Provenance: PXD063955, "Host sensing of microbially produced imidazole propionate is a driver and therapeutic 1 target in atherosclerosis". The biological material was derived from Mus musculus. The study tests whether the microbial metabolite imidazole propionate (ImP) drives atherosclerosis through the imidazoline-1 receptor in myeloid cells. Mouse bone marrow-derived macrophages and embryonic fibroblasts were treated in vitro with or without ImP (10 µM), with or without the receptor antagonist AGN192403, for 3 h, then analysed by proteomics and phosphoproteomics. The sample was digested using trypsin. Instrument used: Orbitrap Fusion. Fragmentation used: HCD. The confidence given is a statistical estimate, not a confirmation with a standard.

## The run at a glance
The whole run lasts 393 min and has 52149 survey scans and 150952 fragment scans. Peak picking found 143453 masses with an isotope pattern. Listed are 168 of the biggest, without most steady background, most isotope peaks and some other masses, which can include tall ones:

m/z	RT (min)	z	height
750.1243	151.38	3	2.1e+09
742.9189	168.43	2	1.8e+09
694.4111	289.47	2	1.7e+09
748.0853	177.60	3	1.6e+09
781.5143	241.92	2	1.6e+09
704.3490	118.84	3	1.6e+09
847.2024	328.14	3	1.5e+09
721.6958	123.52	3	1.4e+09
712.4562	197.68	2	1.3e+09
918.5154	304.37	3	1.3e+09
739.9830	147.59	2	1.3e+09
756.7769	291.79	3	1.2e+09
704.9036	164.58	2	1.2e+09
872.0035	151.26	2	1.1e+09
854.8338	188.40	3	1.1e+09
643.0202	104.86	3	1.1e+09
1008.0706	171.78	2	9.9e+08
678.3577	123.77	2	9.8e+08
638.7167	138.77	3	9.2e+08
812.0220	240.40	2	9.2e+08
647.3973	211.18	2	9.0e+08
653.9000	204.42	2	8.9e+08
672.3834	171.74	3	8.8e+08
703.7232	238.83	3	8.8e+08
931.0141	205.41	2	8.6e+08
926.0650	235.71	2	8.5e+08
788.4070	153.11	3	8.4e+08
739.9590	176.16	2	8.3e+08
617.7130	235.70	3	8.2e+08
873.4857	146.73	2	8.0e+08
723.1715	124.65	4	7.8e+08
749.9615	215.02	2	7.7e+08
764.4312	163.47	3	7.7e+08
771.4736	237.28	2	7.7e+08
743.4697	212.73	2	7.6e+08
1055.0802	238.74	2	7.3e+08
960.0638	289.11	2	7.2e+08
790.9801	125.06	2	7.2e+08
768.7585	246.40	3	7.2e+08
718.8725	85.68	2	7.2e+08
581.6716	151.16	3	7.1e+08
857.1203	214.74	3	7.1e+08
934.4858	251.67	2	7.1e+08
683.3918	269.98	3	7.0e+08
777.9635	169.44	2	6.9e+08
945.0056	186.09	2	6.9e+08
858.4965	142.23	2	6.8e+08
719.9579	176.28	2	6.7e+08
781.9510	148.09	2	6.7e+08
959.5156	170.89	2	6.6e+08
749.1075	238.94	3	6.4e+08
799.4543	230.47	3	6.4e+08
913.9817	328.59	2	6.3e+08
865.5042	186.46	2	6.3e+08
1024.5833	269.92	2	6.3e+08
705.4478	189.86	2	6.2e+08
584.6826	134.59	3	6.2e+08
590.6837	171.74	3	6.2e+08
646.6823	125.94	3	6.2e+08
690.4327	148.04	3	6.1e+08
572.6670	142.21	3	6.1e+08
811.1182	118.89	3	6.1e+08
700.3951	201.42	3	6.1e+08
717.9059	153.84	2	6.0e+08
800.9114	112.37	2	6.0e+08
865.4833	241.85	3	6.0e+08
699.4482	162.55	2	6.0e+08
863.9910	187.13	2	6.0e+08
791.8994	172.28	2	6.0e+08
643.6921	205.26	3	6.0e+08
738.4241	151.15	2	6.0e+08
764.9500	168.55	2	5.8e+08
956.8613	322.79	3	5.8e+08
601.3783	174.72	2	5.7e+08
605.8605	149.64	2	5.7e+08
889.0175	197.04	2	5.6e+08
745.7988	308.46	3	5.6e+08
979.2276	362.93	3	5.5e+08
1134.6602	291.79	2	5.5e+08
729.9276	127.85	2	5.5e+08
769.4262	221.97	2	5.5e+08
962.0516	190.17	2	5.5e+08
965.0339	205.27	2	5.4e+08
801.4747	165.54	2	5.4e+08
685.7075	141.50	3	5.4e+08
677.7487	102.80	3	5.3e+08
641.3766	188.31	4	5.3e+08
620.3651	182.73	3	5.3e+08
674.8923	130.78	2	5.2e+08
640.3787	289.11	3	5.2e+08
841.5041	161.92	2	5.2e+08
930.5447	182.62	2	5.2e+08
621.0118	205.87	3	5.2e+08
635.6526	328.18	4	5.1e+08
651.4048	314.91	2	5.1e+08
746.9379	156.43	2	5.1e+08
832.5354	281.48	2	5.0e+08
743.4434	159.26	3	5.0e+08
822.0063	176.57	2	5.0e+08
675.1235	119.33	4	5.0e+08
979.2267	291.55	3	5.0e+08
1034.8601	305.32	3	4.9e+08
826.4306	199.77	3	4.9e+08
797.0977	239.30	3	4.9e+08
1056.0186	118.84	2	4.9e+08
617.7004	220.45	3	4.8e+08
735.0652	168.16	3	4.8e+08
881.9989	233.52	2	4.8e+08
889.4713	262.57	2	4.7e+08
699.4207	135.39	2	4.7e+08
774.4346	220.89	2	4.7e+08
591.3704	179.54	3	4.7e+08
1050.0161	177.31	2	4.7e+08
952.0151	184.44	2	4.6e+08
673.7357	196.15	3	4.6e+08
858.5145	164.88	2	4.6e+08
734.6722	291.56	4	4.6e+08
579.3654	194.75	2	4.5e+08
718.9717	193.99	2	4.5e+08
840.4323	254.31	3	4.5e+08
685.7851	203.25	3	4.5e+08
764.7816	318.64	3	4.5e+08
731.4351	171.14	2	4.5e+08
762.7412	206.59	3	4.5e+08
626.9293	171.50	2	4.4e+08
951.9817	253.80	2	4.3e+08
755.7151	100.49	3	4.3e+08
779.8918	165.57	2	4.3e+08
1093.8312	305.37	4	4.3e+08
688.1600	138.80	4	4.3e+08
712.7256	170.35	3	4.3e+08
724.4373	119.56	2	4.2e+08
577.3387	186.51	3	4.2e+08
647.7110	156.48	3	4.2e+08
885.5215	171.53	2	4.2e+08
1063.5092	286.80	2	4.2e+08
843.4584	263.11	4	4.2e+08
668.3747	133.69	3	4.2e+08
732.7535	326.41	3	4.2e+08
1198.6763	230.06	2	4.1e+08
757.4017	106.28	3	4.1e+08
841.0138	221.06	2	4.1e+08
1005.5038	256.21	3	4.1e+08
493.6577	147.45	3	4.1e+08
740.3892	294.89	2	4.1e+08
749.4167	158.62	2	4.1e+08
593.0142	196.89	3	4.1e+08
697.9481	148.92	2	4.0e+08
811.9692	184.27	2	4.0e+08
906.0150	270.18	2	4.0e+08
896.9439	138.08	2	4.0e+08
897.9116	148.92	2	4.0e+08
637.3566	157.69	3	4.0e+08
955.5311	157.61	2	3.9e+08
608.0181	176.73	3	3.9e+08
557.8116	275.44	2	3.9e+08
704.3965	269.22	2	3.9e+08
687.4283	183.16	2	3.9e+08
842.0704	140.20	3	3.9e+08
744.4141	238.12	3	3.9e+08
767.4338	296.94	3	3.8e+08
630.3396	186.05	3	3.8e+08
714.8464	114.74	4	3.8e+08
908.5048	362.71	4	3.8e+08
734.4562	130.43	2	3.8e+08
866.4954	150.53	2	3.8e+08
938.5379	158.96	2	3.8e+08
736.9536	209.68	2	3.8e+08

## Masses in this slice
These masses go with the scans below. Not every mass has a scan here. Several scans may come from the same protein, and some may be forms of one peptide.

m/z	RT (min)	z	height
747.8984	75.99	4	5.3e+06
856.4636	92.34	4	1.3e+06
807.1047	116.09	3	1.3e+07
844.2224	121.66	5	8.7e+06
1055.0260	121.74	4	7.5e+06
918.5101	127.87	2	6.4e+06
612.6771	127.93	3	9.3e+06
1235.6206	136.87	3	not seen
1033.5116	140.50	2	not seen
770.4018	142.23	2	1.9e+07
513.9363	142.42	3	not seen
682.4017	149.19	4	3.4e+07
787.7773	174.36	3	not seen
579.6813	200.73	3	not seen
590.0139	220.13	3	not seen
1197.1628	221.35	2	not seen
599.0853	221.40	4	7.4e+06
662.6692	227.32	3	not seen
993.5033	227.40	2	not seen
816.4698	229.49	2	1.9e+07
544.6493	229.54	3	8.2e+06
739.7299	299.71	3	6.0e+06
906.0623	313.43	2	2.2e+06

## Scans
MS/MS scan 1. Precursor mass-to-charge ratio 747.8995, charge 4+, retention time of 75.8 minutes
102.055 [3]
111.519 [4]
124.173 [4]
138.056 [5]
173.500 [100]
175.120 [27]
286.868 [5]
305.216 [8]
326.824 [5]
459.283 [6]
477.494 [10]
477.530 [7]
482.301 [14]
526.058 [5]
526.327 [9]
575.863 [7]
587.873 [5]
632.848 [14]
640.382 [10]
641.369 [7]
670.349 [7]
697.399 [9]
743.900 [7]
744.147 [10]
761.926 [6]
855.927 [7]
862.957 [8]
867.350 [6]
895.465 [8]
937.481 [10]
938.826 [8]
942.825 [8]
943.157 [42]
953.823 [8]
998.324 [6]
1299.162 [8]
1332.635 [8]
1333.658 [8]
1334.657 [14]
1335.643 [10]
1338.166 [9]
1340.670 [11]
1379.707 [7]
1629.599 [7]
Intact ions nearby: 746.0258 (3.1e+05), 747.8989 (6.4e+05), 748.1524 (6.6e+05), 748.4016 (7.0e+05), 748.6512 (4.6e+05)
Leading candidate: [+304.2071]-AENK[+304.2071]VENESDEGDK[+304.2071]IQDR
Assignment confidence: confident, 99%
Alternative assignments: none
Protein: SWI/SNF complex subunit SMARCC1 (Smarcc1, P97496)
Fragment assignments:
y1 175.120
y5 2+ 482.301
y8 2+ 632.848
y9 1379.707
b4 2+ 526.327
b5 2+ 575.863
b6 2+ 640.382
b7 2+ 697.399
b8 2+ 761.926
b10 2+ 862.957
b17 3+ 938.826
immonium E 102.055
cleaved tag 305.216

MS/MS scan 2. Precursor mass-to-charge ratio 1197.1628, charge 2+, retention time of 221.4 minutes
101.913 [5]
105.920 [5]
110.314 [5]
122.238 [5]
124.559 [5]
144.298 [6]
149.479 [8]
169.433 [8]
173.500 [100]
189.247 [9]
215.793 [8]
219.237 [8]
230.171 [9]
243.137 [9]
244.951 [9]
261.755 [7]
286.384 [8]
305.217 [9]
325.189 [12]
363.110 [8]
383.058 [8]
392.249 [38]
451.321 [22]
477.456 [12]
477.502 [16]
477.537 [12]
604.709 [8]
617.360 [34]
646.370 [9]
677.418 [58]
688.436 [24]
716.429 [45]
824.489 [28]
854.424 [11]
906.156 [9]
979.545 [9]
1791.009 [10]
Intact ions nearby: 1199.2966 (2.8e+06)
Leading candidate: [+304.2071]-SPQVPAAQQMLNFPEK[+304.2071]
Assignment confidence: fairly confident, 90%
Alternative assignments: none
Protein: SWI/SNF complex subunit SMARCC1 (Smarcc1, P97496)
Fragment assignments:
y1 451.321
y3 677.418
y4 824.489
b1 392.249
b3 617.360
b4 716.429
a4 688.436
int PQV 325.189
cleaved tag 305.217

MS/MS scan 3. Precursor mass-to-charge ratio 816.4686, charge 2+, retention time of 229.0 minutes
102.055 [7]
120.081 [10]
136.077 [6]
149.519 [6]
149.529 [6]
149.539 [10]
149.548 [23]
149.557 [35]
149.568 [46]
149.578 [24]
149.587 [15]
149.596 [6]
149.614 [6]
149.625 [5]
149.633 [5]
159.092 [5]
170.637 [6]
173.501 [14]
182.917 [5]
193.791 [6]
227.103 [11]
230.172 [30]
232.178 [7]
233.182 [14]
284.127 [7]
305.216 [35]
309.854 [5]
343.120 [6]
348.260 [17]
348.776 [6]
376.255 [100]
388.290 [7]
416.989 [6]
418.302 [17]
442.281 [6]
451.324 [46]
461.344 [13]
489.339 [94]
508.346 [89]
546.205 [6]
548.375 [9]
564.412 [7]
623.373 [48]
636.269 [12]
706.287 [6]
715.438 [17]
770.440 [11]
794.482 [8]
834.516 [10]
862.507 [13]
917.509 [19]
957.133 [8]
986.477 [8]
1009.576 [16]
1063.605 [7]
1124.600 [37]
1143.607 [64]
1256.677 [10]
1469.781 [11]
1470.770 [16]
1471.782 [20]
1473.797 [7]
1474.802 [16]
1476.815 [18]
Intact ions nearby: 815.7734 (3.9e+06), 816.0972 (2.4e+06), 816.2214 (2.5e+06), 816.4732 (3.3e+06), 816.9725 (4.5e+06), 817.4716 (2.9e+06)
Leading candidate: [+304.2071]-ALPEFFN[+0.9840]GK[+304.2071]
Assignment confidence: confident, 99%
Alternative assignments: none
Protein: SWI/SNF complex subunit SMARCC1 (Smarcc1, P97496) (or a close relative)
Fragment assignments:
y1 451.324
y2 508.346
y3 623.373
y4 770.440
y5 917.509
y7 1143.607
b1 376.255
b2 489.339
b4 715.438
b5 862.507
b6 1009.576
b7 1124.600
a1 348.260
a2 461.344
a5 834.516
int PE 227.103
int PEFFN[+0.9840] 636.269
immonium E 102.055
immonium F 120.081
cleaved tag 305.216

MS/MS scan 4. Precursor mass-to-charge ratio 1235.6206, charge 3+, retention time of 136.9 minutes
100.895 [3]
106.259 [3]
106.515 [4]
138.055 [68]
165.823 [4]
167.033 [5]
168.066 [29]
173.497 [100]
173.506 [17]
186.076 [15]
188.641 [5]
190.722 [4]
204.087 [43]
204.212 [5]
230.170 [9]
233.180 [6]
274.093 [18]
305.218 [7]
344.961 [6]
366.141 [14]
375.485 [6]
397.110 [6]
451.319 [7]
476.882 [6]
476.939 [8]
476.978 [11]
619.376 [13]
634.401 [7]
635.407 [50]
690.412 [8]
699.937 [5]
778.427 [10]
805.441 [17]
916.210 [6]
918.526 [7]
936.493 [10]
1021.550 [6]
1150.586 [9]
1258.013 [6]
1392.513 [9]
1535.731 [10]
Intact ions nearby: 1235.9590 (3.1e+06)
Leading candidate: [+304.2071]-GGTVADLDEQDEEAVTTGGK[+304.2071]EDEDPSK[+304.2071]
Assignment confidence: fairly confident, 90%
Alternative assignments: none
Protein: SWI/SNF complex subunit SMARCC1 (Smarcc1, P97496)
Fragment assignments:
y1 451.319
y3 635.407
y8 2+ 778.427
y12 2+ 936.493
y14 2+ 1021.550
y16 2+ 1150.586
b4 619.376
b5 690.412
b6 805.441
b7 918.526
b24 2+ 1535.731
cleaved tag 305.218

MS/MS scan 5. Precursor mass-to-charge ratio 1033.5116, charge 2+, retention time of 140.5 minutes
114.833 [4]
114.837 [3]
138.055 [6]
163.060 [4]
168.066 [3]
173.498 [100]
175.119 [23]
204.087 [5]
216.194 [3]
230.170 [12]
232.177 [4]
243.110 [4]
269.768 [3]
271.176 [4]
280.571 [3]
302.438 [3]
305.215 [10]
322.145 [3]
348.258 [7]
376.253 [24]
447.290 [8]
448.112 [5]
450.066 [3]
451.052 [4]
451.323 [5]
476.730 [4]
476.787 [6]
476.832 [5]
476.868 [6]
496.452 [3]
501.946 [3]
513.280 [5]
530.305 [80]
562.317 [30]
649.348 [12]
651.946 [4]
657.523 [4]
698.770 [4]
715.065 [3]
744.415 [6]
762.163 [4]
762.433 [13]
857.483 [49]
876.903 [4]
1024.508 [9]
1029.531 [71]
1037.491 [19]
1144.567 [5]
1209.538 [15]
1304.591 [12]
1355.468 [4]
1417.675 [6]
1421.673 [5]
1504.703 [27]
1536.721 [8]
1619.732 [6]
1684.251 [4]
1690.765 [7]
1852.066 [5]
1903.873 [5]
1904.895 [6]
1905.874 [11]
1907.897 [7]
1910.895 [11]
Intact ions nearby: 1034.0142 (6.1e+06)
Leading candidate: [+304.2071]-AADSIC[+57.0215]DGDLVDNQIR
Assignment confidence: confident, 99%
Alternative assignments: none
Protein: Replication factor C subunit 1 (Rfc1, P35601)
Fragment assignments:
y1 175.119
y4 530.305
y7 857.483
y9 1029.531
y10 1144.567
y11 1304.591
y12 1417.675
y13 1504.703
y14 1619.732
y15 1690.765
b1 376.253
b2 447.290
b3 562.317
b4 649.348
b5 762.433
b7 1037.491
b9 1209.538
b12 1536.721
y2-NH3 271.176
y4-NH3 513.280
b5-H2O 744.415
a1 348.258
prec-H2O 2+ 1024.508
int NQ 243.110
int C[+57.0215]DGD 448.112
cleaved tag 305.215

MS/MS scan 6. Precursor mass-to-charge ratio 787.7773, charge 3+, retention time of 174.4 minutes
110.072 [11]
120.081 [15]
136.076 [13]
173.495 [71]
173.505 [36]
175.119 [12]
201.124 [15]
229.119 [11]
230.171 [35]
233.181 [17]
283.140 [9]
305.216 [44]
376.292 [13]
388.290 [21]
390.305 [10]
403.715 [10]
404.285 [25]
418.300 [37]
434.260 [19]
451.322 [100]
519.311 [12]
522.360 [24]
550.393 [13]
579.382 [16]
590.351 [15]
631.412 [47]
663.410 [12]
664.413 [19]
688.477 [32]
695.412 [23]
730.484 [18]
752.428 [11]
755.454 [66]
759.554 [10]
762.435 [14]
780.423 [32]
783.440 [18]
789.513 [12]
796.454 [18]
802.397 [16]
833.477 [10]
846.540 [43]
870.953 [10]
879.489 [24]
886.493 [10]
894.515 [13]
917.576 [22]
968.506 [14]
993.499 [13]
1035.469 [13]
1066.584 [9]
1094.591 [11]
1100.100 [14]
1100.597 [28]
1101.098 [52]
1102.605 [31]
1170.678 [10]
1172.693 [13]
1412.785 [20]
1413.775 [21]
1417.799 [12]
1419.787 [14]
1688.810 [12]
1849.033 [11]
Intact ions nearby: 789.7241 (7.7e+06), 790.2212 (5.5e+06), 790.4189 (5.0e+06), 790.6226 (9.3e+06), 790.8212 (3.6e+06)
Leading candidate: [+304.2071]-LGDLK[+304.2071]EEGDVMDK[+304.2071]
Assignment confidence: fairly confident, 90%
Alternative assignments: none
Protein: Pumilio homolog 1 (Pum1, Q80U78)
Fragment assignments:
y1 451.322
y4 796.454
y6 968.506
y10 2+ 886.493
b1 418.300
b3 590.351
b9 2+ 783.440
a1 390.305
cleaved tag 305.216

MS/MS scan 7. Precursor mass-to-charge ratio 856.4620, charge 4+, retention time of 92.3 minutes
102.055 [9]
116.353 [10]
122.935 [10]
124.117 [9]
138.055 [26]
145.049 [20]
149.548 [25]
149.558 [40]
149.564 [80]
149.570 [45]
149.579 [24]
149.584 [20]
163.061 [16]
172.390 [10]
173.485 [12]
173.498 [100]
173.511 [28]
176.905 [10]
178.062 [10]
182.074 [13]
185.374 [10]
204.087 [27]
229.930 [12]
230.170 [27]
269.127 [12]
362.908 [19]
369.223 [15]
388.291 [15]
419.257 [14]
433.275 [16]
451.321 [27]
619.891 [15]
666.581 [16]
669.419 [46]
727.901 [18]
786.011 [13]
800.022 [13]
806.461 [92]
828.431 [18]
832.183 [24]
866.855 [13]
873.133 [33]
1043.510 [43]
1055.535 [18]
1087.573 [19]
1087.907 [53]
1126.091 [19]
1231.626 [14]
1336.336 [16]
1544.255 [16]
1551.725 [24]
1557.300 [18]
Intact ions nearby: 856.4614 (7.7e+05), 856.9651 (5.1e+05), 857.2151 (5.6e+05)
Leading candidate: [+304.2071]-NTEK[+304.2071]EQDSDVSEDVK[+304.2071]PEEK[+304.2071]
Assignment confidence: fairly confident, 90%
Alternative assignments: none
Protein: SWI/SNF complex subunit SMARCC1 (Smarcc1, P97496)
Fragment assignments:
y1 451.321
y4 806.461
y5 2+ 619.891
y6 2+ 669.419
b1 419.257
b9 2+ 828.431
b13 2+ 1043.510
b15 3+ 873.133
immonium E 102.055

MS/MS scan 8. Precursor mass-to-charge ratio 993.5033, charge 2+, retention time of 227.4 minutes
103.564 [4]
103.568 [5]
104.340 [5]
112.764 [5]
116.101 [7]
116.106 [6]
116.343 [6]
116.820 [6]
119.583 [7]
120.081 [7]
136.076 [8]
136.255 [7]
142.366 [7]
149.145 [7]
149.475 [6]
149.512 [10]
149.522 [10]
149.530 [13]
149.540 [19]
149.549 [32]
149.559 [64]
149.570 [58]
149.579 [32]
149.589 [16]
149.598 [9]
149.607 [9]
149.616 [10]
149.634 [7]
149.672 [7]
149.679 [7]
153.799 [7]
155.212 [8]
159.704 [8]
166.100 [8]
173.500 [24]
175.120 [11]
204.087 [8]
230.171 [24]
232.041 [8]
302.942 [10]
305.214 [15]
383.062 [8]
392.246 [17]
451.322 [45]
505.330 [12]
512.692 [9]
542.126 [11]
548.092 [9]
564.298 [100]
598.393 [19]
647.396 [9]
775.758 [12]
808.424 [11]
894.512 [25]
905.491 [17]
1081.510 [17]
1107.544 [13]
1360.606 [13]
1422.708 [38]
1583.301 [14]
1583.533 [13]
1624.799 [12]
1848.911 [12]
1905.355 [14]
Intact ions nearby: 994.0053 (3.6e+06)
Leading candidate: [+304.2071]-GSDPFASDC[+57.0215]FFK[+304.2071]
Assignment confidence: confident, 98%
Alternative assignments: none
Protein: Epidermal growth factor receptor substrate 15 (Eps15, P42567)
Fragment assignments:
y1 451.322
y2 598.393
y4 905.491
y6 1107.544
y9 1422.708
b3 564.298
b5 808.424
b8 1081.510
immonium F 120.081
cleaved tag 305.214

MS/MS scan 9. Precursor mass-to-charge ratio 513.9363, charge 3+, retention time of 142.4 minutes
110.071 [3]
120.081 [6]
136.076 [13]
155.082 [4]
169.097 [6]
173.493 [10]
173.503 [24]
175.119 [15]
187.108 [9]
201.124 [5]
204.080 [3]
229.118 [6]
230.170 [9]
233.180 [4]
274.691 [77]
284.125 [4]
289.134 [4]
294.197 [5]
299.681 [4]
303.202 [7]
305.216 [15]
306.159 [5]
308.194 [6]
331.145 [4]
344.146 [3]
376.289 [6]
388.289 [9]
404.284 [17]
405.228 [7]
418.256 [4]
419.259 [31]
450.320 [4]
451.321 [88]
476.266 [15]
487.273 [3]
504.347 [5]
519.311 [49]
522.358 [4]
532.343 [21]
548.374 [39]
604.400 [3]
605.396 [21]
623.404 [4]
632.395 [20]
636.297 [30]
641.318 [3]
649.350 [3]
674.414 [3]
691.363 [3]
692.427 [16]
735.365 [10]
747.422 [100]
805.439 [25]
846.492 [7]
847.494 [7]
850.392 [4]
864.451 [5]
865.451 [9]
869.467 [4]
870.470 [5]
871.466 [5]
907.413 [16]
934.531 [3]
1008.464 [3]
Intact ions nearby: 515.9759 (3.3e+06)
Leading candidate: [+304.2071]-NLTGDVC[+57.0215]AVMR
Assignment confidence: confident, 99%
Alternative assignments: none
Protein: SWI/SNF complex subunit SMARCC1 (Smarcc1, P97496)
Fragment assignments:
y1 175.119
y2 306.159
y3 405.228
y4 476.266
y5 636.297
y6 735.365
y7 850.392
y8 907.413
y9 1008.464
b1 419.259
b2 532.343
b5 805.439
y2-NH3 289.134
a2 504.347
a3 605.396
int VC[+57.0215]A 331.145
cleaved tag 305.216

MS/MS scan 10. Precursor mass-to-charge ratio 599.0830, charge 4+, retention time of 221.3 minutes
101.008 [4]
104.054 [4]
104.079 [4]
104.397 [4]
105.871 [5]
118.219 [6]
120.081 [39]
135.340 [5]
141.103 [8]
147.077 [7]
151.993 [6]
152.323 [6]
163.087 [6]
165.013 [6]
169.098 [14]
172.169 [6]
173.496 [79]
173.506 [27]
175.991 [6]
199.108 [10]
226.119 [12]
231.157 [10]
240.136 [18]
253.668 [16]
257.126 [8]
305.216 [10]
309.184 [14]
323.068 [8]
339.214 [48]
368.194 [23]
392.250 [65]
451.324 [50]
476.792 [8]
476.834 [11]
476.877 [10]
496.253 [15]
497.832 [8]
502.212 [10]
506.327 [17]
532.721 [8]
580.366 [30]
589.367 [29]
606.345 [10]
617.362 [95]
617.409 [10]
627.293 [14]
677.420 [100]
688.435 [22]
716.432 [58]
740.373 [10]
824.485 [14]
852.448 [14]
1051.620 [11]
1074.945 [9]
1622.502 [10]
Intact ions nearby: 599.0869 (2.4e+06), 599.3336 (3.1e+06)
The same neutral mass as scan 2, in a different charge state and at about the same time. Shared peaks include scan 2's b1, b3, b4, y1, y3 and y4.
Leading candidate: [+304.2071]-SPQVPAAQQMLNFPEK[+304.2071]
Assignment confidence: confident, 99%
Alternative assignments: none
Protein: SWI/SNF complex subunit SMARCC1 (Smarcc1, P97496)
Fragment assignments:
y1 451.324
y2 580.366
y3 677.420
y3 2+ 339.214
y4 824.485
y6 1051.620
b1 392.250
b3 617.362
b4 716.432
a3 589.367
a4 688.435
int PA-CO 141.103
int PA 169.098
int PQ 226.119
int PAA 240.136
int QQ 257.126
int PAAQ 368.194
int PAAQQ 496.253
int PAAQQM 627.293
immonium M 104.054
immonium F 120.081
cleaved tag 305.216

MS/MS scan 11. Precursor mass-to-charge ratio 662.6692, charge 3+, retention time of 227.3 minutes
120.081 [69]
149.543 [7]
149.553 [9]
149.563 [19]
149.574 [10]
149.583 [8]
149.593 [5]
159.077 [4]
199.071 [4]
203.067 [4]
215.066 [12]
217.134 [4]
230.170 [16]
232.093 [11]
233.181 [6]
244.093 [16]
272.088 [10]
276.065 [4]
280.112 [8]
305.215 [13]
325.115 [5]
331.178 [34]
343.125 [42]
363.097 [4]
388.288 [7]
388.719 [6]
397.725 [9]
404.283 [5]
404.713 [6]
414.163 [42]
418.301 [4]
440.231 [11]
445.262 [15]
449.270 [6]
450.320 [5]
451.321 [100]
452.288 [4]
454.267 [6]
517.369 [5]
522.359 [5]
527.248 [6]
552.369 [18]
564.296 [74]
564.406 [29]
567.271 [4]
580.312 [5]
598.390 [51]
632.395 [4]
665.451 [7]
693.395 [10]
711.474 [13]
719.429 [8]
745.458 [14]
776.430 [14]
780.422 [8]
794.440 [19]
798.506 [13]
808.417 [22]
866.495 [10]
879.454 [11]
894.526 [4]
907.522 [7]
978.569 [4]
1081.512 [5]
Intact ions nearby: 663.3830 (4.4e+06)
Same neutral mass as scan 8, in a different charge state and at about the same time. The peaks in common include scan 8's b3, b5, b8, y1 and y2.
Leading candidate: [+304.2071]-GSDPFASDC[+57.0215]FFK[+304.2071]
Assignment confidence: confident, 99%
Alternative assignments: none
Protein: Epidermal growth factor receptor substrate 15 (Eps15, P42567)
Fragment assignments:
y1 451.321
y2 598.390
y3 745.458
b2 449.270
b3 564.296
b5 808.417
b6 879.454
b8 1081.512
a5 780.422
int SDC[+57.0215] 363.097
immonium F 120.081
cleaved tag 305.215

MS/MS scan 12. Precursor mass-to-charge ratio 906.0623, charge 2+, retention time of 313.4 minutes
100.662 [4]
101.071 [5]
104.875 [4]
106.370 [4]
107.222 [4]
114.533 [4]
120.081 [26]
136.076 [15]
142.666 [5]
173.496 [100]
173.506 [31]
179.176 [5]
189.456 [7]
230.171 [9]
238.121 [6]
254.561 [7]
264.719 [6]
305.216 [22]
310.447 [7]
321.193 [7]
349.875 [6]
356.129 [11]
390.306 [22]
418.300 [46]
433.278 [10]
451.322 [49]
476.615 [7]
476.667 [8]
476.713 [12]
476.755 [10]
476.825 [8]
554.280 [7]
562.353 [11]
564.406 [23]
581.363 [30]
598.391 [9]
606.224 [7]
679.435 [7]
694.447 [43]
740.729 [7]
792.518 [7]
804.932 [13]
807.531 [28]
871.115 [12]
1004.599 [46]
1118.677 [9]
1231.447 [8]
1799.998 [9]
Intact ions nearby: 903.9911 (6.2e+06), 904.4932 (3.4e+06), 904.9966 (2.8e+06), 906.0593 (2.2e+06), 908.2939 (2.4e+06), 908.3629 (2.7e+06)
Leading candidate: [+304.2071]-IYLIPDIDLK[+304.2071]
Assignment confidence: confident, 99%
Alternative assignments: none
Protein: SWI/SNF complex subunit SMARCC1 (Smarcc1, P97496)
Fragment assignments:
y1 451.322
y2 564.406
y3 679.435
y4 792.518
y6 1004.599
b1 418.300
b2 581.363
b3 694.447
b4 807.531
a1 390.306
int PDIDL 554.280
immonium Y 136.076
cleaved tag 305.216

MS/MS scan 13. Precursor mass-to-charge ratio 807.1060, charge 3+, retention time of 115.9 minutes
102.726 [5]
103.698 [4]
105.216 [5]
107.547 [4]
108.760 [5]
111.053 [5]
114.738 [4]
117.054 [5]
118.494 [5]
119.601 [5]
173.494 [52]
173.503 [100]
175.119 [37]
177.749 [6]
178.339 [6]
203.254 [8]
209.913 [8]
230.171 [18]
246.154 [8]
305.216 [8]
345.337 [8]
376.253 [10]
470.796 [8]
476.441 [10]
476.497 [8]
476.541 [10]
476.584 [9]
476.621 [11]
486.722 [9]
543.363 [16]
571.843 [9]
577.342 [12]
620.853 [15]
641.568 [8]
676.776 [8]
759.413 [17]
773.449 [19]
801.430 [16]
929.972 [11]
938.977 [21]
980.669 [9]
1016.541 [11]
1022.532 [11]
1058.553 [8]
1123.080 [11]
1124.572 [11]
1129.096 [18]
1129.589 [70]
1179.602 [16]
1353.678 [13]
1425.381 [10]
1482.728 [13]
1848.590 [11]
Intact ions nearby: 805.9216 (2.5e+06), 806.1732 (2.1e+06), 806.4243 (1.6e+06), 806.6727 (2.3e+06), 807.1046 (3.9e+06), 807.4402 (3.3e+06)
Leading candidate: [+304.2071]-AK[+304.2071]EESSYNETELLAAR
Assignment confidence: confident, 99%
Alternative assignments: none
Protein: Replication factor C subunit 1 (Rfc1, P35601)
Fragment assignments:
y1 175.119
y2 246.154
y5 543.363
y7 773.449
y9 1016.541
y10 1179.602
y12 1353.678
y13 1482.728
y15 2+ 1022.532
b1 376.253
b5 2+ 577.342
b6 2+ 620.853
b8 2+ 759.413
b11 2+ 938.977
b15 2+ 1123.080
b11-H2O 2+ 929.972
prec-NH3 3+ 801.430
cleaved tag 305.216

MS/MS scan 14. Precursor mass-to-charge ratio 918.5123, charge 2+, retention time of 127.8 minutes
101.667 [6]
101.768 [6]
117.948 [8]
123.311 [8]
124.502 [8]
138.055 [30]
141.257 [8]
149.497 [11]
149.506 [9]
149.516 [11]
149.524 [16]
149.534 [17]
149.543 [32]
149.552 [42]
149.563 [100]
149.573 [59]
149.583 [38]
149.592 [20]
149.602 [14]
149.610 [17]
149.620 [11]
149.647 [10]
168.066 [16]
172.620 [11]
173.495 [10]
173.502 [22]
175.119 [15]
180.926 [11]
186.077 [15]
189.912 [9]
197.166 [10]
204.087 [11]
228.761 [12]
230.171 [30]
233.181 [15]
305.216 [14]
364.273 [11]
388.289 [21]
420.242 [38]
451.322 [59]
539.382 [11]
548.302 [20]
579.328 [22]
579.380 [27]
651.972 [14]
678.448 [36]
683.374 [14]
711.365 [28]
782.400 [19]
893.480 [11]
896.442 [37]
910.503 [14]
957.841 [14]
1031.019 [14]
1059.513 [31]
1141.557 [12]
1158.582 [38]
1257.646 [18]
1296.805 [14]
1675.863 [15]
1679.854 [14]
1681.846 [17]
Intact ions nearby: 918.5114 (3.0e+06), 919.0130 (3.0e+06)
Leading candidate: [+304.2071]-DQYANYVVQK[+304.2071]
Assignment confidence: confident, 99%
Alternative assignments: none
Protein: Pumilio homolog 1 (Pum1, Q80U78) (or a close relative)
Fragment assignments:
y1 451.322
y2 579.380
y3 678.448
b1 420.242
b2 548.302
b3 711.365
b4 782.400
b5 896.442
b6 1059.513
b7 1158.582
b8 1257.646
b7-NH3 1141.557
a3 683.374
cleaved tag 305.216

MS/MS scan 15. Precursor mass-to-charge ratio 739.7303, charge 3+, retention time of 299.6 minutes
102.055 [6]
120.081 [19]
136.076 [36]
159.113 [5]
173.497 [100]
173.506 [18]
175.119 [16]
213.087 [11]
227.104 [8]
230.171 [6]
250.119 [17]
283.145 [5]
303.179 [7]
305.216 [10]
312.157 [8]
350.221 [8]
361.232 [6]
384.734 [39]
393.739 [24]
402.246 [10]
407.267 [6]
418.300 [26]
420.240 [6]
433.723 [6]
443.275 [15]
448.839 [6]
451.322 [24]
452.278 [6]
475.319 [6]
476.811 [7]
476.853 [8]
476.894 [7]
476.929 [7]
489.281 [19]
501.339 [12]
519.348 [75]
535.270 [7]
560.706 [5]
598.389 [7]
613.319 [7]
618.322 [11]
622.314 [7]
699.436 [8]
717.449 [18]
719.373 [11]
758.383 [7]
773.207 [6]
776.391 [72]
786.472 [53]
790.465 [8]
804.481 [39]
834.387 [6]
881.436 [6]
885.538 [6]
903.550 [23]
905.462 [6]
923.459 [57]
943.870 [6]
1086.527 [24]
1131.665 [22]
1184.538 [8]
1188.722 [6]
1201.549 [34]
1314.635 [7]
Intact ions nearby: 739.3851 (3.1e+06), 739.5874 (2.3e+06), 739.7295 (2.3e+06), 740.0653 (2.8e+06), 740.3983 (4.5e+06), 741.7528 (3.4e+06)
Leading candidate: [+304.2071]-LTPTSVLDYFGTESVQR
Assignment confidence: confident, 99%
Alternative assignments: none
Protein: Replication factor C subunit 1 (Rfc1, P35601)
Fragment assignments:
y1 175.119
y2 303.179
y3 402.246
y4 489.281
y5 618.322
y6 719.373
y7 776.391
y8 923.459
y9 1086.527
y10 1201.549
y11 1314.635
b1 418.300
b2 519.348
b4 717.449
b5 804.481
b6 903.550
b8 1131.665
y7-H2O 758.383
b2-H2O 501.339
b3-H2O 598.389
b4-H2O 699.436
b5-H2O 786.472
b6-H2O 885.538
int PTSVLD 613.319
immonium E 102.055
immonium F 120.081
immonium Y 136.076
cleaved tag 305.216

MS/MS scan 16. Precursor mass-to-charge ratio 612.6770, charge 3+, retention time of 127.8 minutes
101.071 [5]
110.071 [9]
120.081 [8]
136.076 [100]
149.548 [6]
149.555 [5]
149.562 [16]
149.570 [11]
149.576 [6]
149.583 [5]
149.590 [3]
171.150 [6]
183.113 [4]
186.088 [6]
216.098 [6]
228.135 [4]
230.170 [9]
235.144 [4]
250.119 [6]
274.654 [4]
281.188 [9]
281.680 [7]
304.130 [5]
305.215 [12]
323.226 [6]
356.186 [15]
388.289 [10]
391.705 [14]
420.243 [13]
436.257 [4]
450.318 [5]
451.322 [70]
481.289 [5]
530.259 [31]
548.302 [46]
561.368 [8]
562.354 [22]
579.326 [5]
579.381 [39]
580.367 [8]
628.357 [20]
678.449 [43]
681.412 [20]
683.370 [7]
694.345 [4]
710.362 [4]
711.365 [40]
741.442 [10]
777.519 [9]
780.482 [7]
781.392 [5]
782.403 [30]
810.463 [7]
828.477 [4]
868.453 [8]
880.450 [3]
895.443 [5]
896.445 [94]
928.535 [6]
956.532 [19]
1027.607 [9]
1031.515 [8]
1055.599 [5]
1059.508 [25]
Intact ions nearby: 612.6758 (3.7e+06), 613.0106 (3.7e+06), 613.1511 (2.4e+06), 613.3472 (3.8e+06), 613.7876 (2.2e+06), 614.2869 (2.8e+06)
Same neutral mass as scan 14, in a different charge state and at about the same time. Shared peaks include that scan's b2, b3, b4, b5, b6, y1, y2 and y3.
Leading candidate: [+304.2071]-DQYANYVVQK[+304.2071]
Assignment confidence: confident, 99%
Alternative assignments: none
Protein: Pumilio homolog 1 (Pum1, Q80U78) (or a close relative)
Fragment assignments:
y1 451.322
y2 579.381
y3 678.449
y4 777.519
b1 420.243
b2 548.302
b3 711.365
b4 782.403
b5 896.445
b6 1059.508
y2-H2O 561.368
y2-NH3 562.354
y2-NH3 2+ 281.680
b3-NH3 694.345
a3 683.370
a5 868.453
a6 1031.515
int AN 186.088
int VQ 228.135
immonium Q 101.071
immonium Y 136.076
cleaved tag 305.215

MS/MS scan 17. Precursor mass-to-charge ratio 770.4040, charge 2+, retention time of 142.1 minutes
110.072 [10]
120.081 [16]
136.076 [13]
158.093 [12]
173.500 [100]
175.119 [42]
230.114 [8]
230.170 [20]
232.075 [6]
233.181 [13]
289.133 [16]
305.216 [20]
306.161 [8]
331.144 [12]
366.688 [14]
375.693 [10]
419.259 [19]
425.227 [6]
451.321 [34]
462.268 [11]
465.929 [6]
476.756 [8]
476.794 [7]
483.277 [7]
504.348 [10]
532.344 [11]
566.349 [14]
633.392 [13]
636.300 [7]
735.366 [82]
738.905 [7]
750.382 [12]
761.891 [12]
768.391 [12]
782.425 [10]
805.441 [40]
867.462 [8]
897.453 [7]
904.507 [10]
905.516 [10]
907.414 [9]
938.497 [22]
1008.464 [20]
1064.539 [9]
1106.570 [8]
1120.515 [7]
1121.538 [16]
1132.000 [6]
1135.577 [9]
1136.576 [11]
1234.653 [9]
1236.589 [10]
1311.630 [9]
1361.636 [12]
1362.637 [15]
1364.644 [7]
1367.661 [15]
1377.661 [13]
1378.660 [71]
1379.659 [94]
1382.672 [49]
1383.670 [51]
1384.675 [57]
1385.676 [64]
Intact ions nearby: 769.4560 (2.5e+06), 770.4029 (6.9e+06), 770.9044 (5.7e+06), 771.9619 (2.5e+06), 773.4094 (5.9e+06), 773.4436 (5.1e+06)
The same neutral mass as scan 9, in a different charge state and at about the same time. The peaks in common include that scan's b2, b5, y1, y2, y5, y6, y8 and y9.
Leading candidate: [+304.2071]-NLTGDVC[+57.0215]AVMR
Assignment confidence: confident, 99%
Alternative assignments: none
Protein: SWI/SNF complex subunit SMARCC1 (Smarcc1, P97496)
Fragment assignments:
y1 175.119
y2 306.161
y5 636.300
y6 735.366
y8 907.414
y9 1008.464
y10 1121.538
b1 419.259
b2 532.344
b3 633.392
b5 805.441
b6 904.507
b7 1064.539
b8 1135.577
b9 1234.653
y1-NH3 158.093
y2-NH3 289.133
a2 504.348
prec-NH3 2+ 761.891
int VC[+57.0215]A 331.144
cleaved tag 305.216
b6 iso1 905.516
b8 iso1 1136.576

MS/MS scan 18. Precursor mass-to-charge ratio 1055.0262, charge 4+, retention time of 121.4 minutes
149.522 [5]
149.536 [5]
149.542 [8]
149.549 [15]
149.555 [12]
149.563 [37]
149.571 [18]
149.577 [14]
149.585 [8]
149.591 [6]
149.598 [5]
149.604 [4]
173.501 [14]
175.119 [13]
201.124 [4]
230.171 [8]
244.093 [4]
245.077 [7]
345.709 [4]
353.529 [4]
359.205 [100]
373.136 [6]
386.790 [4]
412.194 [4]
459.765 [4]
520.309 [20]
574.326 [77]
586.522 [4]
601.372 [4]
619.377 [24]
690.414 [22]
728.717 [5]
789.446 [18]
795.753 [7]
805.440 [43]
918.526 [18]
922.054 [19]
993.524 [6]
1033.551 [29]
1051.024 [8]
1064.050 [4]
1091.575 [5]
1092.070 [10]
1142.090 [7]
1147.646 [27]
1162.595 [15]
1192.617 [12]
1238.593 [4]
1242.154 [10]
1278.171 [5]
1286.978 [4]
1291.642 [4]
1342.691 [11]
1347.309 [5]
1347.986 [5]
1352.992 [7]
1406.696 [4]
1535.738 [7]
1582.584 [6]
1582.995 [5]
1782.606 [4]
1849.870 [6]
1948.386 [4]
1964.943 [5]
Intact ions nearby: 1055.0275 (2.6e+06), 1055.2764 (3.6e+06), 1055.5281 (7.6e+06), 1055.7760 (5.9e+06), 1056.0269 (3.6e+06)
Compared with scan 4, this peptide measures about 512.24 Da heavier. Shared peaks include scan 4's b4, b5, b6, b7 and b24 2+. Shifted by that mass, divided by the ion's charge: scan 4's y3 to 1147.646 (y8 here), y12 2+ to 1192.617 (y17 2+ here).
Leading candidate: [+304.2071]-GGTVADLDEQDEEAVTTGGK[+304.2071]EDEDPSK[+304.2071]GDPSR
Assignment confidence: confident, 99%
Alternative assignments: none
Protein: SWI/SNF complex subunit SMARCC1 (Smarcc1, P97496)
Fragment assignments:
y1 175.119
y3 359.205
y8 1147.646
y8 2+ 574.326
y15 2+ 1091.575
y16 2+ 1142.090
y17 2+ 1192.617
y18 2+ 1242.154
b3 520.309
b4 619.377
b5 690.414
b6 805.440
b7 918.526
b8 1033.551
b9 1162.595
b24 2+ 1535.738
b29 3+ 1286.978
b4-H2O 601.372
int TV 201.124
int QD 244.093
int DE 245.077
int DEQ 373.136
int PSK[+304.2071]GD 789.446
y15 2+ iso1 1092.070

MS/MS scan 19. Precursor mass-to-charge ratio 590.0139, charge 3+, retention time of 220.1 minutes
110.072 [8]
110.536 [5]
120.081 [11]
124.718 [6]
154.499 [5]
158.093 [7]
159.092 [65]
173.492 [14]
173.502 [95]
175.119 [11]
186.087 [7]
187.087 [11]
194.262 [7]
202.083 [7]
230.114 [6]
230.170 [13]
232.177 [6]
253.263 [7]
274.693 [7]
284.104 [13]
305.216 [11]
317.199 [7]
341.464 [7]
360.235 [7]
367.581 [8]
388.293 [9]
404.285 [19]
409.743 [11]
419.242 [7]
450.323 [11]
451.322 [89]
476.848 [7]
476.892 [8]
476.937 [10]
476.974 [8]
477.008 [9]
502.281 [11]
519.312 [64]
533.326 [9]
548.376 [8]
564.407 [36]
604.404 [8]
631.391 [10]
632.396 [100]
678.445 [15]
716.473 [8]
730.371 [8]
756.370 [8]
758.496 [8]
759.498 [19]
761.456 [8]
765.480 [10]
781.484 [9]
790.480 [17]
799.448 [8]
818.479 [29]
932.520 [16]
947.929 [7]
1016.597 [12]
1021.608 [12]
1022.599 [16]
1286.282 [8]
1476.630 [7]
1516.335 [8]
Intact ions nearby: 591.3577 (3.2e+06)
Leading candidate: [+304.2071]-VDLWNASNLK[+304.2071]
Assignment confidence: confident, 99%
Alternative assignments: none
Protein: Ras GTPase-activating protein 3 (Rasa3, Q60790)
Fragment assignments:
y1 451.322
y2 564.407
y3 678.445
y4 765.480
b1 404.285
b2 519.312
b3 632.396
b4 818.479
b5 932.520
a3 604.404
a4 790.480
int NA-CO 158.093
int NA 186.087
int SN 202.083
immonium W 159.092
cleaved tag 305.216

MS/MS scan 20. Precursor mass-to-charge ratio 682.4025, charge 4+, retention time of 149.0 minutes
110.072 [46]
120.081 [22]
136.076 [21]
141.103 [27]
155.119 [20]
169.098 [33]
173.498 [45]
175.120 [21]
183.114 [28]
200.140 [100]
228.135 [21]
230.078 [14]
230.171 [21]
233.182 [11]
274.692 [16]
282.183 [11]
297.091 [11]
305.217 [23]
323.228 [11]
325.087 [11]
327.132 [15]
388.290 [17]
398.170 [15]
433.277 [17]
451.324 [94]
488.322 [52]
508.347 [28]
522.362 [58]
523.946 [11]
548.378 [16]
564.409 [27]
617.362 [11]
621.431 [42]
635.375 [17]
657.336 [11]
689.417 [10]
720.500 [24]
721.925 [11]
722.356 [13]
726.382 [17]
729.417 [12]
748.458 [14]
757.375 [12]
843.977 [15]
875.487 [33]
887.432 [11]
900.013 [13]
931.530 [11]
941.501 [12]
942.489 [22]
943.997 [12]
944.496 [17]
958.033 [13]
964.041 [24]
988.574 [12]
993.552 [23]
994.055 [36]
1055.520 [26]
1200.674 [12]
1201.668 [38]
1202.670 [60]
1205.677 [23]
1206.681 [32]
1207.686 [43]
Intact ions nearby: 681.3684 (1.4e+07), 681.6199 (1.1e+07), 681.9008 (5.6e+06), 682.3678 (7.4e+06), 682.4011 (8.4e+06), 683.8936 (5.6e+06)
Leading candidate: [+304.2071]-DALVRPLTSQGVEGAQHVIK[+304.2071]
Assignment confidence: fairly confident, 90%
Alternative assignments: none
Protein: Replication factor C subunit 1 (Rfc1, P35601)
Fragment assignments:
y1 451.324
y2 564.409
b11 2+ 721.925
b15 2+ 900.013
b16 2+ 964.041
immonium H 110.072
cleaved tag 305.217

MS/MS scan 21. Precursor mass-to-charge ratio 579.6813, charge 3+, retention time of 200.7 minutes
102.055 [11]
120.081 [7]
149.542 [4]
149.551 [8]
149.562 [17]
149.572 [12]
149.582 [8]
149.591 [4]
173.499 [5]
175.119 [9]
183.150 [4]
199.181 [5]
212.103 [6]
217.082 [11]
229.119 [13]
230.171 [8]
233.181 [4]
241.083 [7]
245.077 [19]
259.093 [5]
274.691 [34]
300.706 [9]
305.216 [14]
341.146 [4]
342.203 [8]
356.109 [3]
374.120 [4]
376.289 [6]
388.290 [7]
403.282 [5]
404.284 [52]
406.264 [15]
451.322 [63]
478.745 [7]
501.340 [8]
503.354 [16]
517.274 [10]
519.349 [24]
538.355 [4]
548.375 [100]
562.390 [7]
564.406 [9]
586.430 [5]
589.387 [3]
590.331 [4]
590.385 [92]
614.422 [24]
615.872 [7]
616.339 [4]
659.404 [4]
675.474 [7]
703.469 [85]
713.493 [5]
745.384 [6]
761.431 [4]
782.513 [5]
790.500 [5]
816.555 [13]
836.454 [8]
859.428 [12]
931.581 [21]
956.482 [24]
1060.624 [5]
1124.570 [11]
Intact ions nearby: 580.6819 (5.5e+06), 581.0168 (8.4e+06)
Leading candidate: [+304.2071]-TLALLDEEPK[+304.2071]
Assignment confidence: confident, 99%
Alternative assignments: none
Protein: Replication factor C subunit 1 (Rfc1, P35601)
Fragment assignments:
y1 451.322
y2 548.375
y2 2+ 274.691
b1 406.264
b2 519.349
b3 590.385
b4 703.469
b5 816.555
b6 931.581
b7 1060.624
y3-H2O 659.404
b2-H2O 501.340
a3 562.390
a4 675.474
int DE-CO 217.082
int LD 229.119
int EE-H2O 241.083
int DE 245.077
int EE 259.093
int LLD 342.203
int DEE-H2O 356.109
int DEE 374.120
immonium E 102.055
cleaved tag 305.216

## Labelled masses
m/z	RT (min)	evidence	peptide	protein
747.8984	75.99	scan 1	[+304.2071]-AENK[+304.2071]VENESDEGDK[+304.2071]IQDR	Smarcc1
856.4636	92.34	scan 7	[+304.2071]-NTEK[+304.2071]EQDSDVSEDVK[+304.2071]PEEK[+304.2071]	Smarcc1
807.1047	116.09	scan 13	[+304.2071]-AK[+304.2071]EESSYNETELLAAR	Rfc1
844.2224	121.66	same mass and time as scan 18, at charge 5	[+304.2071]-GGTVADLDEQDEEAVTTGGK[+304.2071]EDEDPSK[+304.2071]GDPSR	Smarcc1
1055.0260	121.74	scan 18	[+304.2071]-GGTVADLDEQDEEAVTTGGK[+304.2071]EDEDPSK[+304.2071]GDPSR	Smarcc1
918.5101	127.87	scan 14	[+304.2071]-DQYANYVVQK[+304.2071]	Pum1 (or a close relative)
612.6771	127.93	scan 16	[+304.2071]-DQYANYVVQK[+304.2071]	Pum1 (or a close relative)
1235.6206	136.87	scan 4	[+304.2071]-GGTVADLDEQDEEAVTTGGK[+304.2071]EDEDPSK[+304.2071]	Smarcc1
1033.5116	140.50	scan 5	[+304.2071]-AADSIC[+57.0215]DGDLVDNQIR	Rfc1
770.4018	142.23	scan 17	[+304.2071]-NLTGDVC[+57.0215]AVMR	Smarcc1
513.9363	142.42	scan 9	[+304.2071]-NLTGDVC[+57.0215]AVMR	Smarcc1
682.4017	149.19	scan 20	[+304.2071]-DALVRPLTSQGVEGAQHVIK[+304.2071]	Rfc1
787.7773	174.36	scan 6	[+304.2071]-LGDLK[+304.2071]EEGDVMDK[+304.2071]	Pum1
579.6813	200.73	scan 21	[+304.2071]-TLALLDEEPK[+304.2071]	Rfc1
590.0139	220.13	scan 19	[+304.2071]-VDLWNASNLK[+304.2071]	Rasa3
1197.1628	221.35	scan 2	[+304.2071]-SPQVPAAQQMLNFPEK[+304.2071]	Smarcc1
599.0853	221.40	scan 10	[+304.2071]-SPQVPAAQQMLNFPEK[+304.2071]	Smarcc1
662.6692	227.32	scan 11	[+304.2071]-GSDPFASDC[+57.0215]FFK[+304.2071]	Eps15
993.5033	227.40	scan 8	[+304.2071]-GSDPFASDC[+57.0215]FFK[+304.2071]	Eps15
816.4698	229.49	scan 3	[+304.2071]-ALPEFFN[+0.9840]GK[+304.2071]	Smarcc1 (or a close relative)
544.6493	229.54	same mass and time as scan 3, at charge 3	[+304.2071]-ALPEFFN[+0.9840]GK[+304.2071]	Smarcc1 (or a close relative)
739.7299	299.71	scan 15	[+304.2071]-LTPTSVLDYFGTESVQR	Rfc1
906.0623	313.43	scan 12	[+304.2071]-IYLIPDIDLK[+304.2071]	Smarcc1

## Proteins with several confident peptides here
- Scans 1, 2, 3, 4, 7, 9, 10, 12, 17 and 18: 8 peptides of SWI/SNF complex subunit SMARCC1 (Smarcc1, P97496). These scans cover residues 169-178, 401-432, 469-477, 513-523, 572-587, 792-809 and 814-832 of its 1104 residues. 1 of the peptides could also come from a close relative.
- Scans 5, 13, 15, 20 and 21: 5 peptides of Replication factor C subunit 1 (Rfc1, P35601). These scans cover residues 159-175, 227-236, 321-336, 895-910 and 988-1007 of its 1131 residues.
- Scans 6, 14 and 16: 2 peptides of Pumilio homolog 1 (Pum1, Q80U78). These scans cover residues 266-278 and 1121-1130 of its 1189 residues. 1 of the peptides could also come from a close relative.